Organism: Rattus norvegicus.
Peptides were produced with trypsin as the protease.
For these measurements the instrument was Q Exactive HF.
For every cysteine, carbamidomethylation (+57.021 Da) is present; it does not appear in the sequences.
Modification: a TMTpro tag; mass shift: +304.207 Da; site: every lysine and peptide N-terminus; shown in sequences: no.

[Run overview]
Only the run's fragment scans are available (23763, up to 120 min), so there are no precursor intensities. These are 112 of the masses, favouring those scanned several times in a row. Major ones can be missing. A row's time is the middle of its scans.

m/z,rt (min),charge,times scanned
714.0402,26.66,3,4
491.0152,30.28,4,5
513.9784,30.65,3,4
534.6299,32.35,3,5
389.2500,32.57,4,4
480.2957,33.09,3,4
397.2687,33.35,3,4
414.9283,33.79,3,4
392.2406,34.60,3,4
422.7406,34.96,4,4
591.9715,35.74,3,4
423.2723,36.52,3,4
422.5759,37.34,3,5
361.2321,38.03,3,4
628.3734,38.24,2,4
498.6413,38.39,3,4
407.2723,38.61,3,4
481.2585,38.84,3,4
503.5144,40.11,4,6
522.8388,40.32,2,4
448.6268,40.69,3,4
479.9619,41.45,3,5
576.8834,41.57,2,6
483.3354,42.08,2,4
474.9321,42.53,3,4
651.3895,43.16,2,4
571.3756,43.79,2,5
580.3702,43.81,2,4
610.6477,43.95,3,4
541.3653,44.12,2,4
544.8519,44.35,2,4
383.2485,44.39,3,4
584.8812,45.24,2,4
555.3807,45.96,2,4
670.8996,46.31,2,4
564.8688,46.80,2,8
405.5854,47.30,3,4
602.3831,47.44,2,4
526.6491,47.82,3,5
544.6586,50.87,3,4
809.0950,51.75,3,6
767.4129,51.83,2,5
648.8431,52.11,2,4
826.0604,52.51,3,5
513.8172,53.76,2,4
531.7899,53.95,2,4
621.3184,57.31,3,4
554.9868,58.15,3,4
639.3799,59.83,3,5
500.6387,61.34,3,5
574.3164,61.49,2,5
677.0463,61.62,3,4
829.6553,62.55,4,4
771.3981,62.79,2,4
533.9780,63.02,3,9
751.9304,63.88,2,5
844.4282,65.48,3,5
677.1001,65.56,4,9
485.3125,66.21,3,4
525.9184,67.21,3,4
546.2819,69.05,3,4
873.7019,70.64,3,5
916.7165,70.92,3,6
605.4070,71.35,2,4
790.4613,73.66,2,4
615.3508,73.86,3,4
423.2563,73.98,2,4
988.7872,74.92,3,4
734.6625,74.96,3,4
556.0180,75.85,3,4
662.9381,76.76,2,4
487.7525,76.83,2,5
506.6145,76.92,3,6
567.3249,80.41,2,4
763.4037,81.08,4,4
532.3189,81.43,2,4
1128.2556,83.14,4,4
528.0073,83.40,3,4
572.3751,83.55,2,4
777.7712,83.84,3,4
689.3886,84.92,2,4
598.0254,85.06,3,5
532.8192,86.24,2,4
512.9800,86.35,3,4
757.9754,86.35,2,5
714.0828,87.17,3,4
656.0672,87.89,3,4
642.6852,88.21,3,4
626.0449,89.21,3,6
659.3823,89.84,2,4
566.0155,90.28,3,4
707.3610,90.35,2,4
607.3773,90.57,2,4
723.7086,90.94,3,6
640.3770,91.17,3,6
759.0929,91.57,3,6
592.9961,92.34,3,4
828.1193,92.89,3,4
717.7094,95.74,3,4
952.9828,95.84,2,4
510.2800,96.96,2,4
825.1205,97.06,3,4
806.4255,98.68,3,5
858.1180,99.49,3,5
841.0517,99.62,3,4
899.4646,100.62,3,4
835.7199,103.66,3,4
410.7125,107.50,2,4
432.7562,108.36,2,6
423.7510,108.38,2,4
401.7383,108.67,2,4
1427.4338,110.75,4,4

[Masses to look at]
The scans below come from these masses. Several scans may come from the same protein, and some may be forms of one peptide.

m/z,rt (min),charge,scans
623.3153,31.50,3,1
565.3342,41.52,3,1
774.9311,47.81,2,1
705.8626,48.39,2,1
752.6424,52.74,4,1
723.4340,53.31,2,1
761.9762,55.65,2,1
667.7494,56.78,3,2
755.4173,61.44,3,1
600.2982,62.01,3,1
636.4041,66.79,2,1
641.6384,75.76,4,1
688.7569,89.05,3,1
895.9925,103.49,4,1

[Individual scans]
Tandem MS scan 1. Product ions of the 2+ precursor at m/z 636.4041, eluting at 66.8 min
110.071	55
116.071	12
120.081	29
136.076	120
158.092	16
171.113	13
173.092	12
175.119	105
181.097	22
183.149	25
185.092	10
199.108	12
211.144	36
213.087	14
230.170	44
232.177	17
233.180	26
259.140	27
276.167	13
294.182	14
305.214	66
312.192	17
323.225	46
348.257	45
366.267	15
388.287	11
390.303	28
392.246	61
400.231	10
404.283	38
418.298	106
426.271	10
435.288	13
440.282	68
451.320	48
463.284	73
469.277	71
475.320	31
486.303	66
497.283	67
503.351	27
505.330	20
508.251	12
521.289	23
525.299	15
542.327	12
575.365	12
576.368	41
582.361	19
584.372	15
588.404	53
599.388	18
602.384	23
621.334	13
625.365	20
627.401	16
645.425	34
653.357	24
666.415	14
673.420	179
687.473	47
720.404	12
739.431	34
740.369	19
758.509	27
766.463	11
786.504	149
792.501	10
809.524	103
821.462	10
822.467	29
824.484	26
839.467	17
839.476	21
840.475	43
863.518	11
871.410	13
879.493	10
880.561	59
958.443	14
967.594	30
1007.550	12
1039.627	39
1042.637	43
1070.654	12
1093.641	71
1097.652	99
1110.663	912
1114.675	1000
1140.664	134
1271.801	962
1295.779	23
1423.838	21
Assignments: y1-NH3 (158.092), y1 (175.119), y2-NH3 (259.140), y2 (276.167), cleaved tag (305.214), b1 (392.246), a2 (435.288), b2 (463.284), y4-NH3 (469.277), y4 (486.303), b3-H2O (542.327), y5-NH3 (582.361), y5 (599.388), p-H2O++ (627.401), a4 (645.425), b4 (673.420), a5 (758.509), b5 (786.504), y7-NH3 (792.501), y7 (809.524), y8 (880.561), p (1271.801)
Matches:
1. SAPLLPLTR | 0.99
From: Apoptotic chromatin condensation inducer in the nucleus (Acin1, E9PST5)

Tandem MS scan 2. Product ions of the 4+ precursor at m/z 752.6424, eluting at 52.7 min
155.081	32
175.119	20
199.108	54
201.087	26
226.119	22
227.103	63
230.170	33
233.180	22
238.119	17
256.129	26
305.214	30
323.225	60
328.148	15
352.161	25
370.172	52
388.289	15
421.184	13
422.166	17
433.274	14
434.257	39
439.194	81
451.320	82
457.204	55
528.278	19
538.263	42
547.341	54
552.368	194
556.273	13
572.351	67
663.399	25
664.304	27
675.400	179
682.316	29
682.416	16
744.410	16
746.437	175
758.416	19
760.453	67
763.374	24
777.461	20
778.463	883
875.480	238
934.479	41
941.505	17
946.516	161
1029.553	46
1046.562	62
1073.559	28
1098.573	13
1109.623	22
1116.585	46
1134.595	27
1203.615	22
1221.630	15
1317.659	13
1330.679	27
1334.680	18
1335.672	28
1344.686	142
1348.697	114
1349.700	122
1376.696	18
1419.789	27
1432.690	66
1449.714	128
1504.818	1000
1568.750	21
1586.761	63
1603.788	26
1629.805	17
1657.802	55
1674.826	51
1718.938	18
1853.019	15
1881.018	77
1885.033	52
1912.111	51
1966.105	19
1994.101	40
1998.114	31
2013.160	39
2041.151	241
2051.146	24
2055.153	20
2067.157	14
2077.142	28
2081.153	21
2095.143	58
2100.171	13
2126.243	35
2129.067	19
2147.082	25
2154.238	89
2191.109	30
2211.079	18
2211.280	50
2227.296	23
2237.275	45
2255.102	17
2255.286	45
Assignments: internal PG (155.081), internal PE-CO (199.108), internal AE (201.087), internal PGA (226.119), internal PE (227.103), internal PGT-H2O (238.119), internal PGT (256.129), cleaved tag (305.214), internal PET (328.148), internal PGTN (370.172), b1 (434.257), y1 (451.320), internal PGTNS (457.204), b2 (547.341), y2 (552.368), internal PGTNSV (556.273), y3-H2O (663.399), b3 (675.400), b4 (746.437), y4-H2O (760.453), y4 (778.463), b5 (875.480), b6 (946.516), b7-H2O (1029.553), b8-H2O (1116.585), b8 (1134.595), b9-H2O (1203.615), b9 (1221.630), b10-H2O (1317.659), b10 (1335.672), b11-NH3 (1432.690), b11 (1449.714), b13-NH3 (1586.761), b13 (1603.788), b14-NH3 (1657.802), b14 (1674.826)
Matches:
1. ELQAEATSSNNPGAPGTNSVPETK | 0.99
From: UBX domain protein 6 (Ubxn6, A0A0G2K012)

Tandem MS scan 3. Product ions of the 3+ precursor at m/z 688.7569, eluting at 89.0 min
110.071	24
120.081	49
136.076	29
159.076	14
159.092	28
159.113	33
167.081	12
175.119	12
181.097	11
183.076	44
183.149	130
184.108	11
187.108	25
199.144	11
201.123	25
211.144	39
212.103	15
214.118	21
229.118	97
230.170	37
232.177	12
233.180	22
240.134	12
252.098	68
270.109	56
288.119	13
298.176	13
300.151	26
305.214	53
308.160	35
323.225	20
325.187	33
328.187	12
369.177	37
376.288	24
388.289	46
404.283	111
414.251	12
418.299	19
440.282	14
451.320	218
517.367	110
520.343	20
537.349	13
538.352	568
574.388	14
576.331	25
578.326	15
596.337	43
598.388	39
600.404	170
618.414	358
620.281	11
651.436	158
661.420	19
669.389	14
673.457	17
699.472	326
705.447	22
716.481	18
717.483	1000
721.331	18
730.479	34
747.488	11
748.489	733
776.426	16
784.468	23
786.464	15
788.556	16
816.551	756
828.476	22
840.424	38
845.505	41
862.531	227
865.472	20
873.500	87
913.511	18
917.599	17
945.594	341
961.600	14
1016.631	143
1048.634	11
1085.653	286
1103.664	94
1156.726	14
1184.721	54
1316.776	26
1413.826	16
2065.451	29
Assignments: internal AS (159.076), internal SV-CO (159.113), internal PI-CO (183.149), internal NP-CO (184.108), internal SV (187.108), internal VV (199.144), internal TV (201.123), internal PI (211.144), internal NP (212.103), internal VN (214.118), internal VE (229.118), internal EAS-H2O (270.109), internal EAS (288.119), internal PIS (298.176), cleaved tag (305.214), internal NPI (325.187), internal VVE (328.187), a1 (376.288), b1 (404.283), y1 (451.320), b2 (517.367), y2-H2O (520.343), y2 (538.352), b3-H2O (600.404), b3 (618.414), y3 (651.436), b4-H2O (699.472), b4 (717.483), y4-H2O (730.479), y4 (748.489), a5 (788.556), b5 (816.551), y5-NH3 (845.505), y5 (862.531), a6 (917.599), b6 (945.594), y6 (961.600), b7 (1016.631), y7 (1048.634), b8-H2O (1085.653), b8 (1103.664), b9-H2O (1184.721), b10 (1316.776), b11 (1413.826)
Matches:
1. VLTVVEASVNPISK | 0.99
From: Erbin (Erbin, A0A8I6AE43)

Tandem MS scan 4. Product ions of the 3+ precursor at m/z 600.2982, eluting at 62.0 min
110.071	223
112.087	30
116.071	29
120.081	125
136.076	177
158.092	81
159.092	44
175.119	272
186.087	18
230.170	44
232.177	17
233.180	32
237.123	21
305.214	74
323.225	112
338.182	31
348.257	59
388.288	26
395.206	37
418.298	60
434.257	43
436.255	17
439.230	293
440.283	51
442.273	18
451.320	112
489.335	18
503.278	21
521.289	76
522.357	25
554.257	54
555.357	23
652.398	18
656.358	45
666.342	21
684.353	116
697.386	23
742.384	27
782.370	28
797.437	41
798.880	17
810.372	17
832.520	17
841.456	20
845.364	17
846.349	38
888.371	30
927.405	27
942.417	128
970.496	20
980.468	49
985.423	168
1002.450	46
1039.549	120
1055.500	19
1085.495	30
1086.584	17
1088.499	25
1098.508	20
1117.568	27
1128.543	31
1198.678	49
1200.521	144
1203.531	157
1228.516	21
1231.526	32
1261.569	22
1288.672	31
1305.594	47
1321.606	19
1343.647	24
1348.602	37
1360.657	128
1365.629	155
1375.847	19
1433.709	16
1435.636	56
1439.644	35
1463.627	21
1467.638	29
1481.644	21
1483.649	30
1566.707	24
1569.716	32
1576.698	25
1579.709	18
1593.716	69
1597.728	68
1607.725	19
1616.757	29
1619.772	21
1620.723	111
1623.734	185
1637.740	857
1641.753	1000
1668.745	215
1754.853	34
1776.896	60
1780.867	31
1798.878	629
Assignments: R-NH3 immonium (112.087), Y immonium (136.076), y1-NH3 (158.092), y1 (175.119), cleaved tag (305.214), y2 (338.182), b1 (434.257), y3 (439.230), b2-H2O (503.278), b2 (521.289), y4 (554.257), a3 (656.358), b3-H2O (666.342), b3 (684.353), b4 (797.437), y7-NH3 (888.371), y8-NH3 (985.423), y8 (1002.450), y9-NH3 (1098.508), y10-NH3 (1261.569), y11-NH3 (1348.602), b9 (1360.657), y11 (1365.629), p (1798.878)
Matches:
1. ESYIPTVEDTYR with a sodium ion in place of a proton (+21.982 Da); the site is not settled | 0.90
From: DIRAS family GTPase 2 (Diras2, A0A8I5ZKR8)

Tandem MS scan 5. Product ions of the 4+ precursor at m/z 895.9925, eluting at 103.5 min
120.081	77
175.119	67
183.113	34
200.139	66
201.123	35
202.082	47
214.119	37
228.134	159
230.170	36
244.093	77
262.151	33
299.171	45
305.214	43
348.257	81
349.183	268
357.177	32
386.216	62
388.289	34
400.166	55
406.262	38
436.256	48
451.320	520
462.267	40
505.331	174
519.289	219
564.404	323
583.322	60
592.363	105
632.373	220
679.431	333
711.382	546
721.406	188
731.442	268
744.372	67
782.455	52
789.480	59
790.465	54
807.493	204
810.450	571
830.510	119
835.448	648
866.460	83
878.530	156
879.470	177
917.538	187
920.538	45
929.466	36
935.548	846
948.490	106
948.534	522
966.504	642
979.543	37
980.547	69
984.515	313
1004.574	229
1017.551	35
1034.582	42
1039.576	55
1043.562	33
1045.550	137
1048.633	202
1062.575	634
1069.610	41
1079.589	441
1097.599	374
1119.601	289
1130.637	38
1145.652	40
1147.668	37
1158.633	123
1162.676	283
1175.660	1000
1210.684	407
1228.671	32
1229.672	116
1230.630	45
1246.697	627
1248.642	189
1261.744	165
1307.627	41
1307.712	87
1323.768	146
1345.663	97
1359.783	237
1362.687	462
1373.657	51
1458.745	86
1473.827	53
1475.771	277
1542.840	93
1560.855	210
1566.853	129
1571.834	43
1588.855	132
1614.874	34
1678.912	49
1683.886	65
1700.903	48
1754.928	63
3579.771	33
Assignments: internal TV-H2O (183.113), internal NL-CO (200.139), internal TV (201.123), internal NS (202.082), internal VN (214.119), internal NL (228.134), internal EN (244.093), internal NLA (299.171), cleaved tag (305.214), internal ENL (357.177), b1 (406.262), y1 (451.320), b2 (505.331), y2 (564.404), b3 (592.363), y3 (679.431), b4 (721.406), y4-H2O (789.480), y4-NH3 (790.465), y4 (807.493), b5 (835.448), y5 (878.530), y6-H2O (917.538), a6 (920.538), y6 (935.548), b6 (948.534), a7 (1034.582), b7-NH3 (1045.550), y7 (1048.633), b7 (1062.575), y8-NH3 (1145.652), a8 (1147.668), b8-NH3 (1158.633), y8 (1162.676), b8 (1175.660), b9-NH3 (1229.672), b9 (1246.697), y9 (1261.744), b10 (1359.783), b11 (1473.827), b12-H2O (1542.840), b12 (1560.855), b13-NH3 (1614.874), y13 (1678.912), b14-H2O (1700.903)
Matches:
1. TVSENLNLALNSASAIGCTVVNIGAQDLK | 0.99
From: Plastin 1 (Pls1, A0A0G2QC04)

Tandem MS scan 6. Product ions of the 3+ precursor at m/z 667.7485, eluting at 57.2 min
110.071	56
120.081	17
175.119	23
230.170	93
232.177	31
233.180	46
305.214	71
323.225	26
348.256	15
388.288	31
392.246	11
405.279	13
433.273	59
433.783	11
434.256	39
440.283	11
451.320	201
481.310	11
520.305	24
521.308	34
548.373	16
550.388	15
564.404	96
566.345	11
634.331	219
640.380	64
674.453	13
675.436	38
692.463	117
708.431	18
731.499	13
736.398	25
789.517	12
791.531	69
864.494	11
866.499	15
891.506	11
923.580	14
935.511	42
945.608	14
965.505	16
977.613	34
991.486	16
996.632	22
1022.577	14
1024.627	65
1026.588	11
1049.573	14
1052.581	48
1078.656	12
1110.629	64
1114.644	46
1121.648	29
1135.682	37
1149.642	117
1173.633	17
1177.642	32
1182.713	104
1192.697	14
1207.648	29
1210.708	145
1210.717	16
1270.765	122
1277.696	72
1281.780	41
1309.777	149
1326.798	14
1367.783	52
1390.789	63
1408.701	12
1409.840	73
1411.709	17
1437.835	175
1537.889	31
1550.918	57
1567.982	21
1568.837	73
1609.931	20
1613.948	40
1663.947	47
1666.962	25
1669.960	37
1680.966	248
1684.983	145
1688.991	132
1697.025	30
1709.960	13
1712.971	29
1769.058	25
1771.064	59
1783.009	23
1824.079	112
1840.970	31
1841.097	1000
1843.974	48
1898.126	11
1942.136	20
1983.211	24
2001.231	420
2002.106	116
Assignments: cleaved tag (305.214), b2++ (433.783), b1 (434.256), y1 (451.320), y2 (564.404), y3-H2O (674.453), y3-NH3 (675.436), y3 (692.463), y4 (791.531), b3 (923.580), y5 (977.613), a4 (996.632), b4 (1024.627), y6 (1078.656), y7 (1135.682), a5 (1182.713), b5-H2O (1192.697), b5 (1210.708), a6 (1281.780), b6 (1309.777), a7 (1409.840), b7 (1437.835), b8 (1550.918), y8 (1567.982), p (2001.231)
Matches:
1. EKGTWVQLK | 0.99
From: Large ribosomal subunit protein eL21 (LOC134480579, D3ZPN7)

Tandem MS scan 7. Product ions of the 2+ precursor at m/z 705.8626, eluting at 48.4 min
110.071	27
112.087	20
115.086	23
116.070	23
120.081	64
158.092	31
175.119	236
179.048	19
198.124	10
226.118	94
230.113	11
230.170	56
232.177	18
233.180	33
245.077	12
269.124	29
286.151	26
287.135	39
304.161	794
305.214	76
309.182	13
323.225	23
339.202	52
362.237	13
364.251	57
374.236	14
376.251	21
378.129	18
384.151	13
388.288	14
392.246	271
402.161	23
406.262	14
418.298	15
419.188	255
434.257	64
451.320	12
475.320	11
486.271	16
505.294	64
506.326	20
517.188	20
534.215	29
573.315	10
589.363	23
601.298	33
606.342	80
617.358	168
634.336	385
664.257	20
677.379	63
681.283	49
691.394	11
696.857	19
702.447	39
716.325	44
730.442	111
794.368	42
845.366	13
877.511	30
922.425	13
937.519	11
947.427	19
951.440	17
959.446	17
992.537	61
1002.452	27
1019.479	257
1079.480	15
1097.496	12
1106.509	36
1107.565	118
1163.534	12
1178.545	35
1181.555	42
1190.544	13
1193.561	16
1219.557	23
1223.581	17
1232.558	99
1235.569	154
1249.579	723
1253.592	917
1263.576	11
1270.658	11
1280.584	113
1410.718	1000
Assignments: R-NH3 immonium (112.087), F immonium (120.081), y1-NH3 (158.092), y1 (175.119), y2-H2O (286.151), y2-NH3 (287.135), y2 (304.161), cleaved tag (305.214), internal PQI (339.202), a1 (364.251), internal FDD (378.129), b1 (392.246), y3-NH3 (402.161), y3 (419.188), internal PQIF (486.271), y4-NH3 (517.188), y4 (534.215), a3 (589.363), internal PQIFD (601.298), b3 (617.358), y5-NH3 (664.257), y5 (681.283), p-H2O++ (696.857), a4 (702.447), internal PQIFDD (716.325), b4 (730.442), y6 (794.368), b5 (877.511), y7 (922.425), b6 (992.537), y8-NH3 (1002.452), y8 (1019.479), b7 (1107.565), p (1410.718)
Matches:
1. SPQIFDDER | 0.99
From: Unconventional myosin-Id (Myo1d, Q63357)

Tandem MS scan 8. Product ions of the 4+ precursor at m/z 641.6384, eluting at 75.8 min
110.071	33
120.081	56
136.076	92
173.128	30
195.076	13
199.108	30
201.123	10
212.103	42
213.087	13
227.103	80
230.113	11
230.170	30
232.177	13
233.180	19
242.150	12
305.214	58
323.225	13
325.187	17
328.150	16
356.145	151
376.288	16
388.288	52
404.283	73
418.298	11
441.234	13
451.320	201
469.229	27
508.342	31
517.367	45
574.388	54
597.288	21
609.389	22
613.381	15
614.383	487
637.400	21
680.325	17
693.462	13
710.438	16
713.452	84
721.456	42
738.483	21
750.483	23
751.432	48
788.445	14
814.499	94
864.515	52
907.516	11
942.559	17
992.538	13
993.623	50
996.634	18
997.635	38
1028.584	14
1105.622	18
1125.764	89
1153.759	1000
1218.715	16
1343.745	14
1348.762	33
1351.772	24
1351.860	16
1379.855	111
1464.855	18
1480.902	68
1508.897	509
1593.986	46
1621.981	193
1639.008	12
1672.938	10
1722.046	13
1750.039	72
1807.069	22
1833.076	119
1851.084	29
Assignments: F immonium (120.081), Y immonium (136.076), internal TV-CO (173.128), internal PE-CO (199.108), internal TV (201.123), internal QT-H2O (212.103), internal PE (227.103), internal QT (230.113), internal IQ (242.150), cleaved tag (305.214), internal PEE (356.145), a1 (376.288), b1 (404.283), y1 (451.320), internal PEEI (469.229), b2 (517.367), b3 (574.388), internal PEEIQ (597.288), y2 (614.383), internal GFK (637.400), a4 (693.462), y3 (713.452), b4 (721.456), internal IGFK (750.483), internal KPEE (788.445), y4 (814.499), y5 (942.559), a5 (1125.764), b5 (1153.759), a7 (1351.860), b7 (1379.855), a8 (1480.902), b8 (1508.897), a9 (1593.986), b9 (1621.981), a10 (1722.046), b10 (1750.039), b11-H2O (1833.076), b11 (1851.084)
Matches:
1. VIGFKPEEIQTVYK | 0.99
From: Unconventional myosin-Id (Myo1d, Q63357)

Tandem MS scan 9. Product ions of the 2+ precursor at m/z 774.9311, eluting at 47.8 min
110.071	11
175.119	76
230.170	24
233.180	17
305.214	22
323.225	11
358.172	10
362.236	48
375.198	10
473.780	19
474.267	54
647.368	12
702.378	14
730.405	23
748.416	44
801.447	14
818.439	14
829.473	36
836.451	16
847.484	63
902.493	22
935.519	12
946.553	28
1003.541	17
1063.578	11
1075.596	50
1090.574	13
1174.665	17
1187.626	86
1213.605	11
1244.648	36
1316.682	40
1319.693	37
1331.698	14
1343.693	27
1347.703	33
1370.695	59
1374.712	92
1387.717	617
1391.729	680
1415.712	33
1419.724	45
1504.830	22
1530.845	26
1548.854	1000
Assignments: y1 (175.119), cleaved tag (305.214), y3-NH3 (358.172), b1 (362.236), y3 (375.198), y4 (474.267), b4 (647.368), y6 (702.378), b5-H2O (730.405), b5 (748.416), y7 (801.447), b6-H2O (829.473), b6 (847.484), y8 (902.493), b7 (946.553), y9 (1003.541), b8 (1075.596), y10 (1090.574), b9 (1174.665), y11 (1187.626), p (1548.854)
Matches:
1. GPSTTVVEVAER | 0.99
From: 3',5'-cyclic-AMP phosphodiesterase 4A (Pde4a, P54748)

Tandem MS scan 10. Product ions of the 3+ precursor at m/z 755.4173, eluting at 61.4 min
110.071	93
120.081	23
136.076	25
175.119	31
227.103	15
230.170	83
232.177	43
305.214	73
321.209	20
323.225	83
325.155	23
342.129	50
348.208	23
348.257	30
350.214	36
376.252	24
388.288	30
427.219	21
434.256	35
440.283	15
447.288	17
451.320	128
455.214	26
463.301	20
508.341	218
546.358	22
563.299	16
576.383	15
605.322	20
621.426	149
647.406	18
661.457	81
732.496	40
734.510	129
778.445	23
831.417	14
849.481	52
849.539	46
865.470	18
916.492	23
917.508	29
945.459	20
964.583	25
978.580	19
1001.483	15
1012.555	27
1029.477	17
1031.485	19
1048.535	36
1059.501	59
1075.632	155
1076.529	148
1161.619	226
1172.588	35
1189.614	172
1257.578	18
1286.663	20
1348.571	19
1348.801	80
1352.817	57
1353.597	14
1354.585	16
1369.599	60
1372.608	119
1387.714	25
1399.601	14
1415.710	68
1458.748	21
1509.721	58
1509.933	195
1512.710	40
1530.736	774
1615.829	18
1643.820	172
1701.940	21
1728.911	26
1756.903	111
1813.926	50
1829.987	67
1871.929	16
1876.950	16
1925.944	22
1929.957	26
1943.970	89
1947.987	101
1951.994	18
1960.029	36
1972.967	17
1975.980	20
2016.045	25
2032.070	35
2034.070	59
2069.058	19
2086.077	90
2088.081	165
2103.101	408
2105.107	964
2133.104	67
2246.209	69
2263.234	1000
Assignments: cleaved tag (305.214), internal PED (342.129), b1 (434.256), y1 (451.320), internal LPED (455.214), y2 (508.341), b2 (563.299), y3 (621.426), y4 (734.510), b4-NH3 (831.417), y5 (849.539), b5-NH3 (945.459), y6 (978.580), a6 (1048.535), b6-NH3 (1059.501), y7 (1075.632), b6 (1076.529), a7 (1161.619), b7-NH3 (1172.588), b7 (1189.614), b8 (1286.663), a9 (1387.714), b9 (1415.710), b10 (1530.736), a11 (1615.829), b11 (1643.820), y12 (1701.940), a12 (1728.911), b12 (1756.903), b13 (1813.926)
Matches:
1. EERENNLPEDILGK | 0.99
From: Disks large-associated protein 1 (Dlgap1, P97836)

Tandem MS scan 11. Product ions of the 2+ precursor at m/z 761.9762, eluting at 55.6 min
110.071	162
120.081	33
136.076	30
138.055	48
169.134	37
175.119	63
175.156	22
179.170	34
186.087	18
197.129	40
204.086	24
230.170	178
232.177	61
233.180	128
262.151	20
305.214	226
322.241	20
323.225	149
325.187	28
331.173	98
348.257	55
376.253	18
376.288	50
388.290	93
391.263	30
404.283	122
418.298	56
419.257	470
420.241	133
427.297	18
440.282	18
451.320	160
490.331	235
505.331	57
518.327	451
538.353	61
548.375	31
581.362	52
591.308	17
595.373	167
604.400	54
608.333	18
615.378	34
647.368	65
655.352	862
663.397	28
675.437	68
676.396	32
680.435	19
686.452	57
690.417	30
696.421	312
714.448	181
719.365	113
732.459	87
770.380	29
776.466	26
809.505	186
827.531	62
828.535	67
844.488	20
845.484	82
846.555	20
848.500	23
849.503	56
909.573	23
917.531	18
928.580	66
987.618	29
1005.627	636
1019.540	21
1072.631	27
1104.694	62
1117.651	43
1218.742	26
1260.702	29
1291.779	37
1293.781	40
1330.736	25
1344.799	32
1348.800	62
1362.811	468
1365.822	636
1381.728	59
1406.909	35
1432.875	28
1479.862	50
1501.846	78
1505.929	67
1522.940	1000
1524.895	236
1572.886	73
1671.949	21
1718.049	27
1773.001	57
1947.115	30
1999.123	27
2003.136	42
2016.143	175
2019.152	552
Assignments: cleaved tag (305.214), a1 (391.263), b1 (419.257), y1 (451.320), a2 (490.331), b2 (518.327), y2 (538.353), y3 (595.373), b3 (615.378), a4 (686.452), y4 (696.421), b4 (714.448), y5 (809.505), b5 (827.531), b6 (928.580), y7-H2O (987.618), y7 (1005.627), b8 (1072.631), y8 (1104.694), p (1522.940)
Matches:
1. NVPVITGSK | 0.99
From: Prohibitin 1 (Phb1, P67779)

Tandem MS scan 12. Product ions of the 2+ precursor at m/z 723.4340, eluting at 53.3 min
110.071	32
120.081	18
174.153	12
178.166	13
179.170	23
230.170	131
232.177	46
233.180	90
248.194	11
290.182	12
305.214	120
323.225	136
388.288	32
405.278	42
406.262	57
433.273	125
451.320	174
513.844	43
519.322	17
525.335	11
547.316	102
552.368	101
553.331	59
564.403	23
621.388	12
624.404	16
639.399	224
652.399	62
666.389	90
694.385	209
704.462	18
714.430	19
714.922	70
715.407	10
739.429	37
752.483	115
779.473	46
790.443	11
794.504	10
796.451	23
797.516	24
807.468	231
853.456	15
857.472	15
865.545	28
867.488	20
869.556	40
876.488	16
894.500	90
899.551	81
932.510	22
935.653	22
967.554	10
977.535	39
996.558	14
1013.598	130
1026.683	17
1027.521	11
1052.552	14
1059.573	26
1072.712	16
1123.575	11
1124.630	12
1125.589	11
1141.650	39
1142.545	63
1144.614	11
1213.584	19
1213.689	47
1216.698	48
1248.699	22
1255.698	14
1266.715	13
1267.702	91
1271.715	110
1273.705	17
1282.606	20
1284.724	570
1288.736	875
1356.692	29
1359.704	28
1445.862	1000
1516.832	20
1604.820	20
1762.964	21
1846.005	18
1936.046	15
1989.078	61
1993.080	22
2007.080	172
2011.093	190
Assignments: F immonium (120.081), cleaved tag (305.214), a1 (405.278), b1 (433.273), y1 (451.320), a2 (519.322), b2 (547.316), y2 (552.368), y3-H2O (621.388), y3 (639.399), a3 (666.389), b3 (694.385), p-H2O++ (714.430), p-NH3++ (714.922), y4 (752.483), a4 (779.473), b4-NH3 (790.443), b4 (807.468), b5-H2O (876.488), b5 (894.500), y5 (899.551), b6-H2O (977.535), y6 (1013.598), p (1445.862)
Matches:
1. QNFLSTK | 0.99
From: Large ribosomal subunit protein uL1m (Mrpl1, D3ZFE9)

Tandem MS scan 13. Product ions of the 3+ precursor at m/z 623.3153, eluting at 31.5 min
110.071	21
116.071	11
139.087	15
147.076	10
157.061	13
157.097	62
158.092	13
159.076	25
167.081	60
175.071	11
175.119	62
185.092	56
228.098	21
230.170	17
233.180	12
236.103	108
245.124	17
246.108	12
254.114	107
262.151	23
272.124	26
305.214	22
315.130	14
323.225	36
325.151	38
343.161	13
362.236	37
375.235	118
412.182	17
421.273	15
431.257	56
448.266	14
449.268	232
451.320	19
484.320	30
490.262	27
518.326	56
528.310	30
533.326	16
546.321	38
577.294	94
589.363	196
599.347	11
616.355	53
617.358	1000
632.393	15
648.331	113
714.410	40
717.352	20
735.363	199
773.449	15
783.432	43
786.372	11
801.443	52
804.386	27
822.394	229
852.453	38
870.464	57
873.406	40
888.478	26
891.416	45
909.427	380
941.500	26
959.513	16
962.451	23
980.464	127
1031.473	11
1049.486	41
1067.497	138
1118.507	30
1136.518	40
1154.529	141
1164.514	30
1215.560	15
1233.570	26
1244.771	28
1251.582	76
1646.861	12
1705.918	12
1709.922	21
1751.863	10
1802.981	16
Assignments: internal SS-CO (147.076), internal SS-H2O (157.061), internal SP-CO (157.097), y1-NH3 (158.092), internal SA (159.076), internal SP-H2O (167.081), internal SS (175.071), y1 (175.119), internal SP (185.092), internal SSA-H2O (228.098), y2-NH3 (245.124), internal SSA (246.108), internal PSS-H2O (254.114), y2 (262.151), internal PSS (272.124), cleaved tag (305.214), internal APSS (343.161), b1 (362.236), y3 (375.235), a2 (421.273), b2-H2O (431.257), b2 (449.268), y4 (490.262), a3 (518.326), b3-H2O (528.310), b3 (546.321), y5 (577.294), a4 (589.363), b4-H2O (599.347), b4 (617.358), y6 (648.331), b5 (714.410), y7-H2O (717.352), y7 (735.363), a6 (773.449), b6-H2O (783.432), b6 (801.443), y8-H2O (804.386), y8 (822.394), b7-H2O (870.464), b7 (888.478), y9-H2O (891.416), y9 (909.427), b8-H2O (941.500), b8 (959.513), y10-H2O (962.451), y10 (980.464), y11-H2O (1049.486), y11 (1067.497), y12-H2O (1136.518), y12 (1154.529), y13-H2O (1233.570), y13 (1251.582)
Matches:
1. GSPAPSSASSSASDLSR | 0.99
From: COP9 signalosome complex subunit 1 (Gps1, A6HLJ9)

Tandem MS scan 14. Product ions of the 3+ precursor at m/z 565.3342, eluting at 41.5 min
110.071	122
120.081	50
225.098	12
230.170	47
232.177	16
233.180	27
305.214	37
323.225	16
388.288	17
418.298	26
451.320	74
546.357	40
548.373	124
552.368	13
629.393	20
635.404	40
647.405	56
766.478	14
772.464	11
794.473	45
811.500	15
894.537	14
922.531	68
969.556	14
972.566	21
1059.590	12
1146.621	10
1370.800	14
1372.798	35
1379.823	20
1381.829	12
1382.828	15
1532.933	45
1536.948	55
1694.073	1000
Assignments: H immonium (110.071), F immonium (120.081), cleaved tag (305.214), b1 (418.298), y1 (451.320), b2 (546.357), y2 (548.373), b3-H2O (629.393), y3 (635.404), b3 (647.405), a4 (766.478), y4 (772.464), b4 (794.473), a5 (894.537), b5 (922.531), b6 (1059.590), b7 (1146.621)
Matches:
1. LQTFQHSPK | 0.99
From: IQ motif and SEC7 domain-containing protein 3 (Iqsec3, Q76M68)

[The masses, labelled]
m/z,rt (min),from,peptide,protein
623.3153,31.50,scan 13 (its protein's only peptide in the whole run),GSPAPSSASSSASDLSR,Gps1 (rests on one peptide)
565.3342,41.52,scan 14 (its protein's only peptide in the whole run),LQTFQHSPK,Iqsec3 (rests on one peptide)
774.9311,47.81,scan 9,GPSTTVVEVAER,Pde4a
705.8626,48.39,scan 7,SPQIFDDER,Myo1d
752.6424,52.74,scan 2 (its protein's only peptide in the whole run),ELQAEATSSNNPGAPGTNSVPETK,Ubxn6 (rests on one peptide)
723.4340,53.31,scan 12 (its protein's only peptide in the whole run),QNFLSTK,Mrpl1 (rests on one peptide)
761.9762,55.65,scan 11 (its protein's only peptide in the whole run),NVPVITGSK,Phb1 (rests on one peptide)
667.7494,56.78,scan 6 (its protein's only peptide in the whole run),EKGTWVQLK,Large ribosomal subunit protein eL21 (D3ZPN7) (rests on one peptide)
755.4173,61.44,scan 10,EERENNLPEDILGK,Dlgap1
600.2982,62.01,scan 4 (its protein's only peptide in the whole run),"ESYIPTVEDTYR plus a sodium ion in place of a proton (+21.982 Da), site not determined",Diras2 (rests on one peptide)
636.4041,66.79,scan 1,SAPLLPLTR,Acin1
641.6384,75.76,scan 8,VIGFKPEEIQTVYK,Myo1d
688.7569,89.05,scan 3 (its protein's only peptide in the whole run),VLTVVEASVNPISK,Erbin (rests on one peptide)
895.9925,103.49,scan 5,TVSENLNLALNSASAIGCTVVNIGAQDLK,Pls1

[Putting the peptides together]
- Scans 7 and 8: 2 peptides of Unconventional myosin-Id (Myo1d, Q63357). These scans cover residues 256-269 and 597-605 of its 1006 residues.